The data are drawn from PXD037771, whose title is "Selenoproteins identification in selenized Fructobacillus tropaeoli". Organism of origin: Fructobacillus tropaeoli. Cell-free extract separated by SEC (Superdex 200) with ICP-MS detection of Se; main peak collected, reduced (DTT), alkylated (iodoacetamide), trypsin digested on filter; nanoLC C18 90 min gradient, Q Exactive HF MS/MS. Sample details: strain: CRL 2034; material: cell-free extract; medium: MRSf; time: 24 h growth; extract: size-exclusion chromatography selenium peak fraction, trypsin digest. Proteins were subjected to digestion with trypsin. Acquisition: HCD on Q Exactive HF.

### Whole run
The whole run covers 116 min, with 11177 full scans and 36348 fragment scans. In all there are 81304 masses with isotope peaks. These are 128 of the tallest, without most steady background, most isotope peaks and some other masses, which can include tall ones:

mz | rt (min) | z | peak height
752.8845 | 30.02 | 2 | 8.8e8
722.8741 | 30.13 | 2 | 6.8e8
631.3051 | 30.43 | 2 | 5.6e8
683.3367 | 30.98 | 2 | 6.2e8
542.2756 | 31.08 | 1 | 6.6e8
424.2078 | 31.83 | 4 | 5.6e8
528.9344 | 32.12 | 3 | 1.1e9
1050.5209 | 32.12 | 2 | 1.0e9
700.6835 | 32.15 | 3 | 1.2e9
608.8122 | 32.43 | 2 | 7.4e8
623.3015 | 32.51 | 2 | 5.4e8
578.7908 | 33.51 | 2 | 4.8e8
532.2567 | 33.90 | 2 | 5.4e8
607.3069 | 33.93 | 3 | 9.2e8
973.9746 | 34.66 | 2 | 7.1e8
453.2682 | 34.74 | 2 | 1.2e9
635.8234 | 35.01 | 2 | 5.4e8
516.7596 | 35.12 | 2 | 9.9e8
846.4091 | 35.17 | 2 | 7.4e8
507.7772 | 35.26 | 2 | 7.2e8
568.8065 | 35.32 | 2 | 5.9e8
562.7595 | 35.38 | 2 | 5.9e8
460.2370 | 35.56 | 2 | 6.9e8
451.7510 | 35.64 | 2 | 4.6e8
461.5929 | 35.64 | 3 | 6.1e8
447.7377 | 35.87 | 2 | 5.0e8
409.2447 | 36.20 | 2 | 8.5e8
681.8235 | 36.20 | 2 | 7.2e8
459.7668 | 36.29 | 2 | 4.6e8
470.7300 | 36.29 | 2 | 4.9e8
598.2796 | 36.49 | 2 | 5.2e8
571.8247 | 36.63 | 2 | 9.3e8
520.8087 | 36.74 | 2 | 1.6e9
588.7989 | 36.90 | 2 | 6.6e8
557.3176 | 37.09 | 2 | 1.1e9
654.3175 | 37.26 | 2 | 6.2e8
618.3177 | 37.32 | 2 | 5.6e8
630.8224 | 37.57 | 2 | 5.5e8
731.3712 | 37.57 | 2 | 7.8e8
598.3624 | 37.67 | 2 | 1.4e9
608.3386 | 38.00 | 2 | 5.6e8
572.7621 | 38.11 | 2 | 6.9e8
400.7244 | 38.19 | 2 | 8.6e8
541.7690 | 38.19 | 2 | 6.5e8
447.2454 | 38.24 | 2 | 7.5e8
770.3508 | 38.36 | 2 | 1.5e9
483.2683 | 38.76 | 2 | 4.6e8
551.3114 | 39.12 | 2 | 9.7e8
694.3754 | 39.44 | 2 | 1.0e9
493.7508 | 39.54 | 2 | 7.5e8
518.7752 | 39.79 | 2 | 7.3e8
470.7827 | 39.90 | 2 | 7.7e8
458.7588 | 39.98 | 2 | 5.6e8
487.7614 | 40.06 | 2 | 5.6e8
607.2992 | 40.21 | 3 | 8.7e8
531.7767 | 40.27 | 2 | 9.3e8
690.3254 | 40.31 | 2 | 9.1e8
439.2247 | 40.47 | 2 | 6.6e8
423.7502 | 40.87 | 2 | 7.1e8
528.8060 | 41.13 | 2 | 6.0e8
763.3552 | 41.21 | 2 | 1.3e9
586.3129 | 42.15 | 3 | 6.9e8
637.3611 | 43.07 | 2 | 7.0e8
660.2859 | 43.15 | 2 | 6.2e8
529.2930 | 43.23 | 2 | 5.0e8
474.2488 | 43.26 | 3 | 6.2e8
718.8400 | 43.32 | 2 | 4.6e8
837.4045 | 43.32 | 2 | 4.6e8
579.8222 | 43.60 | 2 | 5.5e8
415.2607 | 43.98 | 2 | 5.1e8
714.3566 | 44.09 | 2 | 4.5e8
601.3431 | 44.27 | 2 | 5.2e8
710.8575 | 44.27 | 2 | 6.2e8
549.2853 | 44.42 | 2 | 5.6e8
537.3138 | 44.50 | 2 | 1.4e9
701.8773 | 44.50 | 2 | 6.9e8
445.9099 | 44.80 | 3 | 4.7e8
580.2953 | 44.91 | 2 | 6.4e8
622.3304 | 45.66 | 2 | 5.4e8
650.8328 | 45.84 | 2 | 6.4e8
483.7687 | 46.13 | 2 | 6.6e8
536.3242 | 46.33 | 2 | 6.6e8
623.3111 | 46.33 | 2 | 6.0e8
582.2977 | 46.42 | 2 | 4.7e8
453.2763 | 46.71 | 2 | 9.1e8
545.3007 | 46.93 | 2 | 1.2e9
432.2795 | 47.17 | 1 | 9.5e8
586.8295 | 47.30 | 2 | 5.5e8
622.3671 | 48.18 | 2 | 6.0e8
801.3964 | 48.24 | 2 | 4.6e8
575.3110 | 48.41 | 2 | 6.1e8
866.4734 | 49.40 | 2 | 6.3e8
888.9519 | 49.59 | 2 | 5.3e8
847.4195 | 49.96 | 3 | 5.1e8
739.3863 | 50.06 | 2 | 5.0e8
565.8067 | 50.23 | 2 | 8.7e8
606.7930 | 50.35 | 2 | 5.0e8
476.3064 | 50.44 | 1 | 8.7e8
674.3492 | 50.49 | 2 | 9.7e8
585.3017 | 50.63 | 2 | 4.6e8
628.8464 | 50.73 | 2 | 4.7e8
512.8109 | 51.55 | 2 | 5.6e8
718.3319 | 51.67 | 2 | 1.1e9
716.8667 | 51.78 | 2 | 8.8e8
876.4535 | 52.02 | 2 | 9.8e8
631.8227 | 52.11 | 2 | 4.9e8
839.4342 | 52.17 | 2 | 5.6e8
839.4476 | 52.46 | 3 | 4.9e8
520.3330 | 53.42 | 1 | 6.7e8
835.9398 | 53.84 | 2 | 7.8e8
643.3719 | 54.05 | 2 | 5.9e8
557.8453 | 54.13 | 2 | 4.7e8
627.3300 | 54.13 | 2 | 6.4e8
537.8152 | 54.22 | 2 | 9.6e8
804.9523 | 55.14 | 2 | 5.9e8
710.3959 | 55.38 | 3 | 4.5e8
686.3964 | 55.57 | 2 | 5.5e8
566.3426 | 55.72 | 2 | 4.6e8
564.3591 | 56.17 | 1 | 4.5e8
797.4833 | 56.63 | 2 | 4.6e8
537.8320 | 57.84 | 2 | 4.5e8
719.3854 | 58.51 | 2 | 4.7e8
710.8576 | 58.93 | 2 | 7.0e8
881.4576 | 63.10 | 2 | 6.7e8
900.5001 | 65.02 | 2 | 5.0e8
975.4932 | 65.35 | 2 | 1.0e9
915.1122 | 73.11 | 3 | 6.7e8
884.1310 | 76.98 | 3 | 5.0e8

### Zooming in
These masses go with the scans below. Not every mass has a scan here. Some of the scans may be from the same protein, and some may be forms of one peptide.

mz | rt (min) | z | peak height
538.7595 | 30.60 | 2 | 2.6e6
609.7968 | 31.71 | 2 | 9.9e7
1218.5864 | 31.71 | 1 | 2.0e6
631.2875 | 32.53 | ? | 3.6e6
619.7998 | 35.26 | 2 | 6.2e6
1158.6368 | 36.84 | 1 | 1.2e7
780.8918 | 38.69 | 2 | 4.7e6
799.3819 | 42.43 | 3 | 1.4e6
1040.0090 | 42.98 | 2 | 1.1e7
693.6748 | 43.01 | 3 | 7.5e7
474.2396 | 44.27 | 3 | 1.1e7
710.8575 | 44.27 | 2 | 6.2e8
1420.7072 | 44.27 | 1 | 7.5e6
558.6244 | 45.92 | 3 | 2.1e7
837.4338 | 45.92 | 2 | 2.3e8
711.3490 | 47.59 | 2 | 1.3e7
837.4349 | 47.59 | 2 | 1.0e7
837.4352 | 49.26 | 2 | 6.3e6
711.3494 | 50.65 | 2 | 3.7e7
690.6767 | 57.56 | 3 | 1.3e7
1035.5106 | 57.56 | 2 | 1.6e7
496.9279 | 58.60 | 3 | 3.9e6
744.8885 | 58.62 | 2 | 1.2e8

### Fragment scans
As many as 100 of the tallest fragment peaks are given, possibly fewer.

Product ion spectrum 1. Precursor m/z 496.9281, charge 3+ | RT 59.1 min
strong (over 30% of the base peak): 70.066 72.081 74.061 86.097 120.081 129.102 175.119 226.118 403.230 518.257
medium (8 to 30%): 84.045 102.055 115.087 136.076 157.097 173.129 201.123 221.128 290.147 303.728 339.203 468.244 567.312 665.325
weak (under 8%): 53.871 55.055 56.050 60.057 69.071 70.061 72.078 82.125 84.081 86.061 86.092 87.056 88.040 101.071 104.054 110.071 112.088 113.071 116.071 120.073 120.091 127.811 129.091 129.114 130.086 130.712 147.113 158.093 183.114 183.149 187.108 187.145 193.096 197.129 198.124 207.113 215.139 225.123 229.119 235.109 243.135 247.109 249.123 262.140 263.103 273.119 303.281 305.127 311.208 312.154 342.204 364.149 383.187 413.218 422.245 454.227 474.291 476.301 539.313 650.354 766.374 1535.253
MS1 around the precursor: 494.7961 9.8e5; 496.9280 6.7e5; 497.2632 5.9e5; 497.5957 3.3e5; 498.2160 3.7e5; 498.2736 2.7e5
First choice: GVPQIEVTFDIDR
Estimated probability: 99%
Protein: Chaperone protein DnaK (dnaK, A0ABN9YJH5)
Matched peaks: {"y1": 175.119, "y2": 290.147, "y3": 403.230, "y4": 518.257, "y5": 665.325, "y6": 766.374, "b2": 157.097, "y1-NH3": 158.093, "y2-NH3": 273.119, "a2": 129.102, "int. VT-CO": 173.129, "int. VT-H2O": 183.114, "int. VP": 197.129, "int. PQ-CO": 198.124, "int. VT": 201.123, "int. IE-CO": 215.139, "int. TF-CO": 221.128, "int. IE-H2O": 225.123, "int. PQ": 226.118, "int. EV": 229.119, "int. FD-CO": 235.109, "int. IE": 243.135, "int. TF": 249.123, "int. FD": 263.103, "int. PQI": 339.203, "int. IEV": 342.204, "int. TFD": 364.149, "int. PQIE": 468.244, "int. PQIEV": 567.312, "Imm-P": 70.066, "Imm-V": 72.081, "Imm-T": 74.061, "Imm-E-H2O": 84.045, "Imm-L/I": 86.097, "Imm-D": 88.040, "Imm-Q": 101.071, "Imm-E": 102.055, "Imm-R-NH3": 112.088, "Imm-F": 120.081, "Imm-R": 129.114}

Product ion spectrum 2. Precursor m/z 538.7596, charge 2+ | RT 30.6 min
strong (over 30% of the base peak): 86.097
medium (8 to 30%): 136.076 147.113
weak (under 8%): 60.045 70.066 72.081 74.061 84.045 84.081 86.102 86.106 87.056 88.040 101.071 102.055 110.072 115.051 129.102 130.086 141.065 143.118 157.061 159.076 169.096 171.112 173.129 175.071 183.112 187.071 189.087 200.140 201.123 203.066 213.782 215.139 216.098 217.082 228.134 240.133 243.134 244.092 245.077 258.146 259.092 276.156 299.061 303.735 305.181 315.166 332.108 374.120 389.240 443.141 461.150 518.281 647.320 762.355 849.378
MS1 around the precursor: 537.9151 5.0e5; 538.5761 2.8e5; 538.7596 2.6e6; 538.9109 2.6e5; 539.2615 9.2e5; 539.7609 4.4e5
First choice: GGLSDEEIEK
Estimated probability: 99%
Protein: Chaperone protein DnaK (dnaK, A0ABN9YJH5)
Matched peaks: {"y1": 147.113, "y2": 276.156, "y3": 389.240, "y4": 518.281, "y5": 647.320, "y6": 762.355, "y7": 849.378, "b2": 115.051, "b3": 228.134, "b4": 315.166, "y1-H2O": 129.102, "y1-NH3": 130.086, "y2-H2O": 258.146, "a2": 87.056, "a3": 200.140, "int. GL-CO": 143.118, "int. GL": 171.112, "int. LS-CO": 173.129, "int. SD-CO": 175.071, "int. LS-H2O": 183.112, "int. LS": 201.123, "int. SD": 203.066, "int. EI-CO": 215.139, "int. DE-CO": 217.082, "int. EI": 243.134, "int. DE": 245.077, "int. EE": 259.092, "int. SDE": 332.108, "int. DEE": 374.120, "int. SDEE": 461.150, "Imm-S": 60.045, "Imm-E-H2O": 84.045, "Imm-K-NH3": 84.081, "Imm-L/I": 86.097, "Imm-D": 88.040, "Imm-E": 102.055}

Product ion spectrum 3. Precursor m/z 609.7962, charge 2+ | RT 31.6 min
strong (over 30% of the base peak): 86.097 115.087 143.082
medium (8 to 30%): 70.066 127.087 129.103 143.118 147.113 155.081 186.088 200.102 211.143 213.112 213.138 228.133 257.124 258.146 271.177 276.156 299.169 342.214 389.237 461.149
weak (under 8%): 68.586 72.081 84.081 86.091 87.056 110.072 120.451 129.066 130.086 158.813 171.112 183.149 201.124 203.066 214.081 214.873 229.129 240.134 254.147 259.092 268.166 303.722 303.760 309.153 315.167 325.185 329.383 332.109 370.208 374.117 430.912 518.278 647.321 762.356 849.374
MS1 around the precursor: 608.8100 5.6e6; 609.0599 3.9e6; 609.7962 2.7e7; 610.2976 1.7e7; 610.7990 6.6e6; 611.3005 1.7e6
Compared with scan 2, this peptide measures about 142.07 Da heavier. The peaks in common include scan 2's y1, y2, y3, y4, y5, y6 and y7. Shifted by that mass: that scan's b2 to 257.124 (b4 here), b3 to 370.208 (b5 here).
First choice: AAGGLSDEEIEK
Estimated probability: 99%
Protein: Chaperone protein DnaK (dnaK, A0ABN9YJH5)
Matched peaks: {"y1": 147.113, "y2": 276.156, "y3": 389.237, "y4": 518.278, "y5": 647.321, "y6": 762.356, "y7": 849.374, "b2": 143.082, "b3": 200.102, "b4": 257.124, "b5": 370.208, "y1-H2O": 129.103, "y1-NH3": 130.086, "y2-H2O": 258.146, "a2": 115.087, "a4": 229.129, "a5": 342.214, "int. AG": 129.066, "int. GL-CO": 143.118, "int. GL": 171.112, "int. AGG": 186.088, "int. LS": 201.124, "int. SD": 203.066, "int. GGL": 228.133, "int. EE": 259.092, "int. AGGL": 299.169, "int. GGLS": 315.167, "int. SDE": 332.109, "int. DEE": 374.117, "int. SDEE": 461.149, "Imm-K-NH3": 84.081, "Imm-L/I": 86.097}

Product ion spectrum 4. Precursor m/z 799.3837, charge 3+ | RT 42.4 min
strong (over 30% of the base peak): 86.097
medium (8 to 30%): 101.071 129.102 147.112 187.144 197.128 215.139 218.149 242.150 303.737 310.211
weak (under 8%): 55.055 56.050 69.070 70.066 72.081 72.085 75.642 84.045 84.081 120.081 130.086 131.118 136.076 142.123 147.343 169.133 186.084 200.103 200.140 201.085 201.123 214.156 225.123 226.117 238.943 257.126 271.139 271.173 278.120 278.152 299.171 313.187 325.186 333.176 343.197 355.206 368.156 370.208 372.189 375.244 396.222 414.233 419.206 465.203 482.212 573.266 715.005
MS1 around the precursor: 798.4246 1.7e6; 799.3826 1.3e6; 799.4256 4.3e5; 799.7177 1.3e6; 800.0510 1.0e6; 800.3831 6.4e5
First choice: ITIQAAGGLSDEEIEKM(ox)M(ox)NDAK
Estimated probability: 60%
Protein: Chaperone protein DnaK (dnaK, A0ABN9YJH5), if the peptide is right
Matched peaks: {"y1": 147.112, "y2": 218.149, "y3": 333.176, "b2": 215.139, "y1-H2O": 129.102, "y1-NH3": 130.086, "y2-H2O": 200.140, "y2-NH3": 201.123, "b2-H2O": 197.128, "b3-H2O": 310.211, "a2": 187.144, "int. QA": 200.103, "int. IQ-CO": 214.156, "int. IQ": 242.150, "int. AAGG": 257.126, "int. QAA": 271.139, "int. AGGL": 299.171, "int. IQA": 313.187, "int. TIQ-H2O": 325.186, "int. TIQ": 343.197, "int. TIQA": 414.233, "Imm-E-H2O": 84.045, "Imm-K-NH3": 84.081, "Imm-L/I": 86.097, "Imm-Q": 101.071}

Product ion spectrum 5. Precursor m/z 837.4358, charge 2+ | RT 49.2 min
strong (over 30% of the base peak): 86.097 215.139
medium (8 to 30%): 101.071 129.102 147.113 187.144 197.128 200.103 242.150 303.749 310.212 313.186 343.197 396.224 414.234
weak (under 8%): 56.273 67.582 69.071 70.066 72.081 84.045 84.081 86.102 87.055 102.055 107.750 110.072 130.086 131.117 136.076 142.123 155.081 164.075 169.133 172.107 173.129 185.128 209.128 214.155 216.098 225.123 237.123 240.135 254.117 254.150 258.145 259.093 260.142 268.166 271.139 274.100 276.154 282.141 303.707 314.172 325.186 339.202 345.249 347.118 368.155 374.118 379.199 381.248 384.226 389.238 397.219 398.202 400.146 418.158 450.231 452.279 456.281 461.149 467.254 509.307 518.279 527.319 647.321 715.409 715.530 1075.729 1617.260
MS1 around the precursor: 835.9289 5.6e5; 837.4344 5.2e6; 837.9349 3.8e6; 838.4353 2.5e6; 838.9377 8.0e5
Against scan 3, this peptide measures about 455.28 Da heavier. The peaks in common include scan 3's y1, y2, y3, y4 and y5.
First choice: ITIQAAGGLSDEEIEK
Estimated probability: 99%
Protein: Chaperone protein DnaK (dnaK, A0ABN9YJH5)
Matched peaks: {"y1": 147.113, "y2": 276.154, "y3": 389.238, "y4": 518.279, "y5": 647.321, "b2": 215.139, "b4": 456.281, "b5": 527.319, "y1-H2O": 129.102, "y1-NH3": 130.086, "y2-H2O": 258.145, "b2-H2O": 197.128, "b3-H2O": 310.212, "b5-H2O": 509.307, "a2": 187.144, "int. QA-CO": 172.107, "int. QA": 200.103, "int. IQ-CO": 214.155, "int. IQ": 242.150, "int. EE": 259.093, "int. QAA": 271.139, "int. IQA": 313.186, "int. TIQ-H2O": 325.186, "int. TIQ": 343.197, "int. DEE": 374.118, "int. IQAA": 384.226, "int. TIQA": 414.234, "int. SDEE": 461.149, "Imm-E-H2O": 84.045, "Imm-K-NH3": 84.081, "Imm-L/I": 86.097, "Imm-Q": 101.071, "Imm-E": 102.055}

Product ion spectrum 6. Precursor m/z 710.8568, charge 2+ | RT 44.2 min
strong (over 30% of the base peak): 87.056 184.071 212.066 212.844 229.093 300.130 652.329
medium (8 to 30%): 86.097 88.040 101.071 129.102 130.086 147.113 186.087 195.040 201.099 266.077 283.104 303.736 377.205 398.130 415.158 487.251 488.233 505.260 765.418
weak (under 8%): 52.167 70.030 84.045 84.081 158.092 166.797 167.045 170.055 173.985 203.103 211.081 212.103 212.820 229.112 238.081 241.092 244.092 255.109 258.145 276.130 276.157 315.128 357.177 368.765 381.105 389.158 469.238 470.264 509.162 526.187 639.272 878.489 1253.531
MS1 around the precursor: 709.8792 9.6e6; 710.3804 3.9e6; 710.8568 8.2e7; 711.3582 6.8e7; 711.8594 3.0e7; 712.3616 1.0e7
First choice: NNADQLIFQTEK
Estimated probability: 99%
Protein: Chaperone protein DnaK (dnaK, A0ABN9YJH5)
Matched peaks: {"y1": 147.113, "y2": 276.157, "y3": 377.205, "y4": 505.260, "y5": 652.329, "y6": 765.418, "y7": 878.489, "b2": 229.093, "b3": 300.130, "b4": 415.158, "y1-H2O": 129.102, "y1-NH3": 130.086, "y2-H2O": 258.145, "y4-H2O": 487.251, "y4-NH3": 488.233, "b2-H2O": 211.081, "b2-NH3": 212.066, "b3-NH3": 283.104, "b4-NH3": 398.130, "b5-NH3": 526.187, "b6-NH3": 639.272, "a1": 87.056, "a2": 201.099, "int. NA-CO": 158.092, "int. NA": 186.087, "int. DQ": 244.092, "int. ADQ": 315.128, "int. DQL": 357.177, "int. DQLI": 470.264, "Imm-E-H2O": 84.045, "Imm-K-NH3": 84.081, "Imm-L/I": 86.097, "Imm-D": 88.040, "Imm-Q": 101.071}

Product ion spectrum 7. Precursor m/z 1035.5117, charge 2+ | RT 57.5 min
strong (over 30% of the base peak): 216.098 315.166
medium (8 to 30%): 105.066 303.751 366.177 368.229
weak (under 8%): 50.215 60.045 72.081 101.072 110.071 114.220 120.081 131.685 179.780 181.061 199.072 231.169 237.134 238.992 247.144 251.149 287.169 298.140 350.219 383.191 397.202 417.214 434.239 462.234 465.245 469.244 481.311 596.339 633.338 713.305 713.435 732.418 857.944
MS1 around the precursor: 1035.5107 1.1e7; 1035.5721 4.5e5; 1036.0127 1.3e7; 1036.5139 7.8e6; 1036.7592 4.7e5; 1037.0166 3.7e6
First choice: SQVFSTAEDNQPAVDIHVL
Estimated probability: 90%
Protein: Chaperone protein DnaK (dnaK, A0ABN9YJH5)
Matched peaks: {"y2": 231.169, "y3": 368.229, "y4": 481.311, "y5": 596.339, "b2": 216.098, "b3": 315.166, "b4": 462.234, "y3-H2O": 350.219, "b2-NH3": 199.072, "b3-NH3": 298.140, "a1": 60.045, "a3": 287.169, "a4": 434.239, "int. HV": 237.134, "int. VF": 247.144, "int. IH": 251.149, "int. DIH": 366.177, "int. PAVD": 383.191, "int. VDIH": 465.245, "int. PAVDIH": 633.338, "Imm-V": 72.081, "Imm-Q": 101.072, "Imm-H": 110.071, "Imm-F": 120.081}

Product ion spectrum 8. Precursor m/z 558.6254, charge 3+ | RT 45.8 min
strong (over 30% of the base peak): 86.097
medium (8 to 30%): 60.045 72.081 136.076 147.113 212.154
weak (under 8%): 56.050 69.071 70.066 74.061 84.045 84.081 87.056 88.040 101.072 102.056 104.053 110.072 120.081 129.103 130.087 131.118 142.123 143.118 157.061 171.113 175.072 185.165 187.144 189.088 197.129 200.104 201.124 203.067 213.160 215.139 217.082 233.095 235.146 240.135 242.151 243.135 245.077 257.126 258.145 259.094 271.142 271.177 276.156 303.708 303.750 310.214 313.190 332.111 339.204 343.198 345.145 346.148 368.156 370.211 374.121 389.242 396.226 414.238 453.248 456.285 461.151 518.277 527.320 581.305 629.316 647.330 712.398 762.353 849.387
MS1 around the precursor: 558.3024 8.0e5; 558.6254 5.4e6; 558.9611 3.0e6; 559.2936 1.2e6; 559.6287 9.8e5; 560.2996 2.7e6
The same neutral mass as scan 5, at another charge, but 3 min earlier. Recurring here: that scan's b2, b4, b5, y1, y2, y3, y4 and y5.
First choice: ITIQAAGGLSDEEIEK
Estimated probability: 99%
Protein: Chaperone protein DnaK (dnaK, A0ABN9YJH5)
Matched peaks: {"y1": 147.113, "y1++": 74.061, "y2": 276.156, "y3": 389.242, "y4": 518.277, "y5": 647.330, "y6": 762.353, "y7": 849.387, "b2": 215.139, "b4": 456.285, "b5": 527.320, "b8": 712.398, "y1-H2O": 129.103, "y1-NH3": 130.087, "y2-H2O": 258.145, "y5-H2O": 629.316, "b2-H2O": 197.129, "b3-H2O": 310.214, "a2": 187.144, "int. GL-CO": 143.118, "int. GL": 171.113, "int. SD-CO": 175.072, "int. QA": 200.104, "int. LS": 201.124, "int. SD": 203.067, "int. DE-CO": 217.082, "int. IQ": 242.151, "int. EI": 243.135, "int. DE": 245.077, "int. AAGG": 257.126, "int. EE": 259.094, "int. QAA": 271.142, "int. IQA": 313.190, "int. SDE": 332.111, "int. TIQ": 343.198, "int. DEE": 374.121, "int. TIQA": 414.238, "int. SDEE": 461.151, "Imm-S": 60.045, "Imm-E-H2O": 84.045, "Imm-K-NH3": 84.081, "Imm-L/I": 86.097, "Imm-D": 88.040, "Imm-Q": 101.072, "Imm-E": 102.056}

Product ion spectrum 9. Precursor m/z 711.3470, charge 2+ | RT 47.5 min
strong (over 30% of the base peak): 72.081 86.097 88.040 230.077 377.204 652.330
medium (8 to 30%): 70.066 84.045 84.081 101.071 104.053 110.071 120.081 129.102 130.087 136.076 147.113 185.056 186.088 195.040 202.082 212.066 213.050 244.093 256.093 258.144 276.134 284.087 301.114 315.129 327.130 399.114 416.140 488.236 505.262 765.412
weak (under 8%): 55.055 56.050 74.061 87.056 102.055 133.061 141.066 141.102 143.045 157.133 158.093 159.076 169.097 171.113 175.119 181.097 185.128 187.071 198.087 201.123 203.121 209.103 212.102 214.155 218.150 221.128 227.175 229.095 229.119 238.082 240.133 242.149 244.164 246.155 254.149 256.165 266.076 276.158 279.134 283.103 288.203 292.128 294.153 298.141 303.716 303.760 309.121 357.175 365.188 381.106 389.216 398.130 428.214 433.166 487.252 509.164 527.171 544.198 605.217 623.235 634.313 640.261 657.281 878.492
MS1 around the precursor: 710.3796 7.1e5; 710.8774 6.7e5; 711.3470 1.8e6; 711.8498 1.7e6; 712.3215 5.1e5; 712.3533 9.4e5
Compared with scan 6, the neutral mass is about 0.98 Da heavier. Recurring here: scan 6's y1, y2, y3, y4, y5, y6 and y7. Shifted by that mass: that scan's b2 to 230.077, b3 to 301.114, b4 to 416.140.
First choice: NN(deam)ADQLIFQTEK
Estimated probability: 75%
Not ruled out: N(deam)NADQLIFQTEK, probability 25%
Protein: Chaperone protein DnaK (dnaK, A0ABN9YJH5)
Matched peaks, assuming the first: {"y1": 147.113, "y2": 276.158, "y3": 377.204, "y4": 505.262, "y5": 652.330, "y6": 765.412, "y7": 878.492, "b2": 230.077, "b3": 301.114, "b4": 416.140, "b5": 544.198, "b6": 657.281, "y1-H2O": 129.102, "y1-NH3": 130.087, "y2-H2O": 258.144, "y4-H2O": 487.252, "y4-NH3": 488.236, "y5-H2O": 634.313, "b2-H2O": 212.066, "b2-NH3": 213.050, "b3-H2O": 283.103, "b3-NH3": 284.087, "b4-H2O": 398.130, "b4-NH3": 399.114, "b5-NH3": 527.171, "b6-NH3": 640.261, "a1": 87.056, "a2": 202.082, "int. N(deam)A-CO": 159.076, "int. N(deam)A": 187.071, "int. QL-CO": 214.155, "int. LI": 227.175, "int. QL": 242.149, "int. DQ": 244.093, "int. FQ": 276.134, "int. ADQ": 315.129, "int. DQL": 357.175, "int. IFQ": 389.216, "int. ADQL": 428.214, "Imm-T": 74.061, "Imm-E-H2O": 84.045, "Imm-K-NH3": 84.081, "Imm-L/I": 86.097, "Imm-D": 88.040, "Imm-Q": 101.071, "Imm-E": 102.055, "Imm-F": 120.081}

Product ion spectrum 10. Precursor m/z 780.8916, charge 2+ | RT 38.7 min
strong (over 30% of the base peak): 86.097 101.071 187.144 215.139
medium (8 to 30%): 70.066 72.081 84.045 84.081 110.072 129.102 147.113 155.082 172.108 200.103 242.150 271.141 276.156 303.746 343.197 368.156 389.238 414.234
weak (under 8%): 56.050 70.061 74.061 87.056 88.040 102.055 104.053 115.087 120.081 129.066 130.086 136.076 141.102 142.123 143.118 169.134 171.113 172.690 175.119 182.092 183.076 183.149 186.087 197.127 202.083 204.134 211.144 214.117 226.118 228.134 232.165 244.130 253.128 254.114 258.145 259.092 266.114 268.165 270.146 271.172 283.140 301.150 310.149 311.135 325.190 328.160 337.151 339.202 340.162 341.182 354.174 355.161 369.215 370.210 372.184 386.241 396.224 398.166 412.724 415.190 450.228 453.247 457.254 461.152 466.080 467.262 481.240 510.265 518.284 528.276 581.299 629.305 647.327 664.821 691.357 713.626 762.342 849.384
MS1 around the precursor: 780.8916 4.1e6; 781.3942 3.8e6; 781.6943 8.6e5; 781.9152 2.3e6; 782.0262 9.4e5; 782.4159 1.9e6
Against scan 8, the neutral mass is about 113.09 Da lighter. Recurring here: scan 8's y1, y2, y3, y4, y5, y6 and y7. Moved by the same mass: that scan's b4 to 343.197 (b3 here), b5 to 414.234 (b4 here).
First choice: TIQAAGGLSDEEIEK
Estimated probability: 99%
Protein: Chaperone protein DnaK (dnaK, A0ABN9YJH5)
Matched peaks: {"y1": 147.113, "y2": 276.156, "y3": 389.238, "y4": 518.284, "y5": 647.327, "y6": 762.342, "y7": 849.384, "b2": 215.139, "b3": 343.197, "b4": 414.234, "y1-H2O": 129.102, "y1-NH3": 130.086, "y2-H2O": 258.145, "y5-H2O": 629.305, "y13-H2O++": 664.821, "b2-H2O": 197.127, "b3-H2O": 325.190, "b4-H2O": 396.224, "b5-H2O": 467.262, "b7-H2O": 581.299, "a1": 74.061, "a2": 187.144, "a4": 386.241, "int. AG": 129.066, "int. GL-CO": 143.118, "int. GL": 171.113, "int. QA-CO": 172.108, "int. AGG": 186.087, "int. QA": 200.103, "int. GGL": 228.134, "int. IQ": 242.150, "int. EE": 259.092, "int. QAA": 271.141, "int. QAAG": 328.160, "int. SDEE": 461.152, "Imm-E-H2O": 84.045, "Imm-K-NH3": 84.081, "Imm-L/I": 86.097, "Imm-D": 88.040, "Imm-Q": 101.071, "Imm-E": 102.055}

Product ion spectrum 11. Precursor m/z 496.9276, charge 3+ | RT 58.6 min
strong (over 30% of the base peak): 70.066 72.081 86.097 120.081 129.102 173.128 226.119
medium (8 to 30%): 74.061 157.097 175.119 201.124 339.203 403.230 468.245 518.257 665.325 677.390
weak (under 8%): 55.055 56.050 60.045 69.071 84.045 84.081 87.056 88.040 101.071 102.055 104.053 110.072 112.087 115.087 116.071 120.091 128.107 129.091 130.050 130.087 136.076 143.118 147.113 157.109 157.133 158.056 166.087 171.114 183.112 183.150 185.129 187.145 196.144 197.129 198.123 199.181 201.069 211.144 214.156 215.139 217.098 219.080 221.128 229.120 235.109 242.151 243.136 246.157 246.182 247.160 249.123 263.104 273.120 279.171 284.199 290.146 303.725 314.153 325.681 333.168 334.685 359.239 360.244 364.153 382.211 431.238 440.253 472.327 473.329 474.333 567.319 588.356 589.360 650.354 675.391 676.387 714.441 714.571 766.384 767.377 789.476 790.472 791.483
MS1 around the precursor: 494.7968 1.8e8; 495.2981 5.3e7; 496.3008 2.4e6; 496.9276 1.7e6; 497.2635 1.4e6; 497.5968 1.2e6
The same precursor as scan 1. The peaks in common include scan 1's b2, y1, y2, y3, y4 and y5.
First choice: GVPQIEVTFDIDR
Estimated probability: 99%
Protein: Chaperone protein DnaK (dnaK, A0ABN9YJH5)
Matched peaks: {"y1": 175.119, "y2": 290.146, "y3": 403.230, "y4": 518.257, "y5": 665.325, "y5++": 333.168, "b2": 157.097, "b4": 382.211, "y1-H2O": 157.109, "y2-NH3": 273.120, "a2": 129.102, "int. VT-CO": 173.128, "int. VT-H2O": 183.112, "int. VP": 197.129, "int. PQ-CO": 198.123, "int. VT": 201.124, "int. QI-CO": 214.156, "int. IE-CO": 215.139, "int. TF-CO": 221.128, "int. PQ": 226.119, "int. EV": 229.120, "int. FD-CO": 235.109, "int. QI": 242.151, "int. IE": 243.136, "int. TF": 249.123, "int. FD": 263.104, "int. PQI": 339.203, "int. TFD": 364.153, "int. PQIE": 468.245, "Imm-P": 70.066, "Imm-V": 72.081, "Imm-T": 74.061, "Imm-E-H2O": 84.045, "Imm-L/I": 86.097, "Imm-D": 88.040, "Imm-Q": 101.071, "Imm-E": 102.055, "Imm-R-NH3": 112.087, "Imm-F": 120.081}

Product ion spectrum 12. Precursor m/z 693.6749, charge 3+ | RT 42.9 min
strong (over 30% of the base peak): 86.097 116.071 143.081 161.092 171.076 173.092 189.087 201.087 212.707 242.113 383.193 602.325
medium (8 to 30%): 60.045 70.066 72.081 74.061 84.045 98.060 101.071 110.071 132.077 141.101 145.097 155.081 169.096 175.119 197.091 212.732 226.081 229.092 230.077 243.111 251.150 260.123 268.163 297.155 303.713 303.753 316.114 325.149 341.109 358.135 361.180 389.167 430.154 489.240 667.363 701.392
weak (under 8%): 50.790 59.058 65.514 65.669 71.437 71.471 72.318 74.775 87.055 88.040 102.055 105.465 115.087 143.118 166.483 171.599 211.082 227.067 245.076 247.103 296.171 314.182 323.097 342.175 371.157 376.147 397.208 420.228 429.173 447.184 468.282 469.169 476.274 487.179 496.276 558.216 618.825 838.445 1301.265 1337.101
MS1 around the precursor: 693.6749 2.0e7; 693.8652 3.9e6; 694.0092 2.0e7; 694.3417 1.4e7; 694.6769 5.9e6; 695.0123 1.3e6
First choice: STAEDNQPAVDIHVLQGER
Estimated probability: 99%
Protein: Chaperone protein DnaK (dnaK, A0ABN9YJH5)
Matched peaks: {"y1": 175.119, "y3": 361.180, "y4": 489.240, "y5": 602.325, "y6": 701.392, "y7": 838.445, "y8++": 476.274, "y12++": 667.363, "b2": 189.087, "b3": 260.123, "b4": 389.167, "b2-H2O": 171.076, "b3-H2O": 242.113, "b4-H2O": 371.157, "a1": 60.045, "a2": 161.092, "int. PA-CO": 141.101, "int. TA-CO": 145.097, "int. TA-H2O": 155.081, "int. PA": 169.096, "int. TA": 173.092, "int. AE": 201.087, "int. ED-H2O": 227.067, "int. DN": 230.077, "int. ED": 245.076, "int. IH": 251.150, "int. PAV": 268.163, "int. QPA": 297.155, "int. AED": 316.114, "int. DNQ": 358.135, "int. PAVD": 383.193, "int. AEDN": 430.154, "int. EDNQ": 487.179, "int. PAVDI": 496.276, "Imm-P": 70.066, "Imm-V": 72.081, "Imm-T": 74.061, "Imm-E-H2O": 84.045, "Imm-L/I": 86.097, "Imm-N": 87.055, "Imm-D": 88.040, "Imm-Q": 101.071, "Imm-E": 102.055, "Imm-H": 110.071}

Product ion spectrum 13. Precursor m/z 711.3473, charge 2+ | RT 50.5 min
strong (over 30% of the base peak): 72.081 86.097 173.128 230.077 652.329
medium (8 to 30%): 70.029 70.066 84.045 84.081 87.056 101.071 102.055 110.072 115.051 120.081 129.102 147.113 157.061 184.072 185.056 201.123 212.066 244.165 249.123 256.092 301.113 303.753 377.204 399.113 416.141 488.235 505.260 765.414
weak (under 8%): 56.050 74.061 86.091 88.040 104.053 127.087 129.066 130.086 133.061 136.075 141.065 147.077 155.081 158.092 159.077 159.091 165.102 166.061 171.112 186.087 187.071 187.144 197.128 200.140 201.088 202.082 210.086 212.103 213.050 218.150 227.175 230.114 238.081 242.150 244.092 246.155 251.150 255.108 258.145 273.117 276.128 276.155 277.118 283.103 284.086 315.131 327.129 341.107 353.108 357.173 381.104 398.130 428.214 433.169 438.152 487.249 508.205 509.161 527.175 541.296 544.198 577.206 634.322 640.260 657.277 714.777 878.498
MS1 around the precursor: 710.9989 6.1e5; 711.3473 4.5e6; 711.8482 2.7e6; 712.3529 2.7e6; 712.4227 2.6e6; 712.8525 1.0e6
Against scan 6, the neutral mass is about 0.98 Da heavier. Recurring here: that scan's y1, y2, y3, y4, y5, y6 and y7. Moved by the same mass: scan 6's b2 to 230.077, b3 to 301.113, b4 to 416.141.
First choice: NN(deam)ADQLIFQTEK
Estimated probability: 90%
Not ruled out: N(deam)NADQLIFQTEK, probability 10%
Protein: Chaperone protein DnaK (dnaK, A0ABN9YJH5)
Matched peaks, assuming the first: {"y1": 147.113, "y2": 276.155, "y3": 377.204, "y4": 505.260, "y5": 652.329, "y6": 765.414, "y7": 878.498, "b2": 230.077, "b3": 301.113, "b4": 416.141, "b5": 544.198, "b6": 657.277, "y1-H2O": 129.102, "y1-NH3": 130.086, "y2-H2O": 258.145, "y4-H2O": 487.249, "y4-NH3": 488.235, "y5-H2O": 634.322, "b2-H2O": 212.066, "b2-NH3": 213.050, "b3-H2O": 283.103, "b3-NH3": 284.086, "b4-H2O": 398.130, "b4-NH3": 399.113, "b5-NH3": 527.175, "b6-NH3": 640.260, "a1": 87.056, "a2": 202.082, "a3": 273.117, "int. N(deam)A-CO": 159.077, "int. N(deam)A": 187.071, "int. QT-H2O": 212.103, "int. LI": 227.175, "int. QT": 230.114, "int. QL": 242.150, "int. DQ": 244.092, "int. ADQ": 315.131, "int. ADQL": 428.214, "Imm-T": 74.061, "Imm-E-H2O": 84.045, "Imm-K-NH3": 84.081, "Imm-L/I": 86.097, "Imm-D": 88.040, "Imm-Q": 101.071, "Imm-E": 102.055, "Imm-F": 120.081}

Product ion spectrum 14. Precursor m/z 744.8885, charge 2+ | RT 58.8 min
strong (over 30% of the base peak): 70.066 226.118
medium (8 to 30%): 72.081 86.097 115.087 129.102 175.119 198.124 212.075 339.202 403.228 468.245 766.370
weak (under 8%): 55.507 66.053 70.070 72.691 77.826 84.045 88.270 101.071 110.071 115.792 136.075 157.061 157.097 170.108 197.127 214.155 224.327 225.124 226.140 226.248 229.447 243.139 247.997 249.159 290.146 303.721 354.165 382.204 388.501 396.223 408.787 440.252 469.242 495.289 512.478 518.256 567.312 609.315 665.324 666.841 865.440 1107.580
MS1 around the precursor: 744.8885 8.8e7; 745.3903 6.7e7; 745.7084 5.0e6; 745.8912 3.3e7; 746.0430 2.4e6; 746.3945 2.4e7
The same neutral mass as scan 1, in a different charge state and at about the same time. The peaks in common include that scan's b2, y1, y2, y3, y4, y5 and y6.
First choice: GVPQIEVTFDIDR
Estimated probability: 99%
Protein: Chaperone protein DnaK (dnaK, A0ABN9YJH5)
Matched peaks: {"y1": 175.119, "y2": 290.146, "y3": 403.228, "y4": 518.256, "y5": 665.324, "y6": 766.370, "y7": 865.440, "y9": 1107.580, "y11++": 666.841, "b2": 157.097, "b4": 382.204, "b5": 495.289, "y10-H2O++": 609.315, "a2": 129.102, "int. VP": 197.127, "int. PQ-CO": 198.124, "int. PQ": 226.118, "int. PQI": 339.202, "int. PQIE": 468.245, "int. PQIEV": 567.312, "Imm-P": 70.066, "Imm-V": 72.081, "Imm-E-H2O": 84.045, "Imm-L/I": 86.097, "Imm-Q": 101.071}

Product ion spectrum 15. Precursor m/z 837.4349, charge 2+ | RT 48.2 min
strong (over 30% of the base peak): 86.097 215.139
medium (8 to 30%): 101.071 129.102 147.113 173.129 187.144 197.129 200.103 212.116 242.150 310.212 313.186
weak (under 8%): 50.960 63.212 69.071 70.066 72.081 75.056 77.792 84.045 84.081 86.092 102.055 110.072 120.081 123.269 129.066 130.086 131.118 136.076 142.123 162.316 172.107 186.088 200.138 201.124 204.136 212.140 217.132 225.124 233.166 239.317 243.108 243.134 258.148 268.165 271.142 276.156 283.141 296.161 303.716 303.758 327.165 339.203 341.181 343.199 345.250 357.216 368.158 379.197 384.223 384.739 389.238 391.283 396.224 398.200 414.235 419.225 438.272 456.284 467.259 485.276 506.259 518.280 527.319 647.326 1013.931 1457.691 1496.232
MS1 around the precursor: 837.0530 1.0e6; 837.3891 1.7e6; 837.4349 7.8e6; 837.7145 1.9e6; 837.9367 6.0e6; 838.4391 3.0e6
Same neutral mass as scan 8, at another charge, but 2 min later. Shared peaks include scan 8's b2, b4, b5, y1, y2, y3, y4 and y5.
First choice: ITIQAAGGLSDEEIEK
Estimated probability: 99%
Protein: Chaperone protein DnaK (dnaK, A0ABN9YJH5)
Matched peaks: {"y1": 147.113, "y2": 276.156, "y3": 389.238, "y4": 518.280, "y5": 647.326, "b2": 215.139, "b4": 456.284, "b5": 527.319, "y1-H2O": 129.102, "y1-NH3": 130.086, "y2-H2O": 258.148, "b2-H2O": 197.129, "b3-H2O": 310.212, "b4-H2O": 438.272, "a2": 187.144, "int. AG": 129.066, "int. QA-CO": 172.107, "int. LS-CO": 173.129, "int. AGG": 186.088, "int. QA": 200.103, "int. LS": 201.124, "int. EI-H2O": 225.124, "int. IQ": 242.150, "int. EI": 243.134, "int. QAA": 271.142, "int. IQA": 313.186, "int. TIQ": 343.199, "int. IQAA": 384.223, "int. TIQA": 414.235, "Imm-E-H2O": 84.045, "Imm-K-NH3": 84.081, "Imm-L/I": 86.097, "Imm-Q": 101.071, "Imm-E": 102.055}

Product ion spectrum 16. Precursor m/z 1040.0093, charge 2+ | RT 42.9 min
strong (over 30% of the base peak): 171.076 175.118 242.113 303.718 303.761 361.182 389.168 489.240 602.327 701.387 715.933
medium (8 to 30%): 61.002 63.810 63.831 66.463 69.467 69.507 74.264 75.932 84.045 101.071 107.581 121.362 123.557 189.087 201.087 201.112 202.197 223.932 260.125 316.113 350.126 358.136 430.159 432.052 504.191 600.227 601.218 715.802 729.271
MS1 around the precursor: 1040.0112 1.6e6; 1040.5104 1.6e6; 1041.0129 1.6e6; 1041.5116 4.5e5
Same neutral mass as scan 12, at another charge and at about the same time. The peaks in common include that scan's b2, b3, b4, y1, y3, y4, y5 and y6.
First choice: STAEDNQPAVDIHVLQGER
Estimated probability: 99%
Protein: Chaperone protein DnaK (dnaK, A0ABN9YJH5)
Matched peaks: {"y1": 175.118, "y3": 361.182, "y4": 489.240, "y5": 602.327, "y6": 701.387, "b2": 189.087, "b3": 260.125, "b4": 389.168, "b5": 504.191, "b2-H2O": 171.076, "b3-H2O": 242.113, "b6-H2O": 600.227, "b6-NH3": 601.218, "b7-NH3": 729.271, "int. AE": 201.087, "int. AED": 316.113, "int. DNQ": 358.136, "int. AEDN": 430.159, "Imm-E-H2O": 84.045, "Imm-Q": 101.071}

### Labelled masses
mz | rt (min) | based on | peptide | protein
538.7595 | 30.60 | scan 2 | GGLSDEEIEK | dnaK
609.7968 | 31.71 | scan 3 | AAGGLSDEEIEK | dnaK
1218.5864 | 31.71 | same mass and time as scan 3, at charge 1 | AAGGLSDEEIEK | dnaK
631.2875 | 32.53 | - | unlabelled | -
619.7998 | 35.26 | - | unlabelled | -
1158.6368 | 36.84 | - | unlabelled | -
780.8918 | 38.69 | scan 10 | TIQAAGGLSDEEIEK | dnaK
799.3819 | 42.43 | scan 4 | ITIQAAGGLSDEEIEKM(ox)M(ox)NDAK (uncertain) | dnaK, if the peptide is right
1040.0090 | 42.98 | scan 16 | STAEDNQPAVDIHVLQGER | dnaK
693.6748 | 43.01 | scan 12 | STAEDNQPAVDIHVLQGER | dnaK
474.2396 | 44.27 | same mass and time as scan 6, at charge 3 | NNADQLIFQTEK | dnaK
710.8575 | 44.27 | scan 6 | NNADQLIFQTEK | dnaK
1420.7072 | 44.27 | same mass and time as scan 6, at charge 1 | NNADQLIFQTEK | dnaK
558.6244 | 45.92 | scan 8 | ITIQAAGGLSDEEIEK | dnaK
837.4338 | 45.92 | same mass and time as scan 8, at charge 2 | ITIQAAGGLSDEEIEK | dnaK
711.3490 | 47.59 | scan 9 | NN(deam)ADQLIFQTEK (site uncertain) | dnaK
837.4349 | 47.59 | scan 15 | ITIQAAGGLSDEEIEK | dnaK
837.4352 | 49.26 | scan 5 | ITIQAAGGLSDEEIEK | dnaK
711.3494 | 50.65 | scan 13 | NN(deam)ADQLIFQTEK (site uncertain) | dnaK
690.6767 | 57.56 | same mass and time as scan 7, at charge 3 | SQVFSTAEDNQPAVDIHVL | dnaK
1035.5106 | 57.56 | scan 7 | SQVFSTAEDNQPAVDIHVL | dnaK
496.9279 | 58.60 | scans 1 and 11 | GVPQIEVTFDIDR | dnaK
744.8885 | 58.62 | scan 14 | GVPQIEVTFDIDR | dnaK

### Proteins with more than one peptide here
- Scans 1, 2, 3, 5, 6, 7, 8, 9, 10, 11, 12, 13, 14, 15 and 16: 8 peptides of Chaperone protein DnaK (dnaK, A0ABN9YJH5). These scans cover residues 394-416, 439-451, 470-485 and 508-519 of its 615 residues. Scan 4 may belong here too.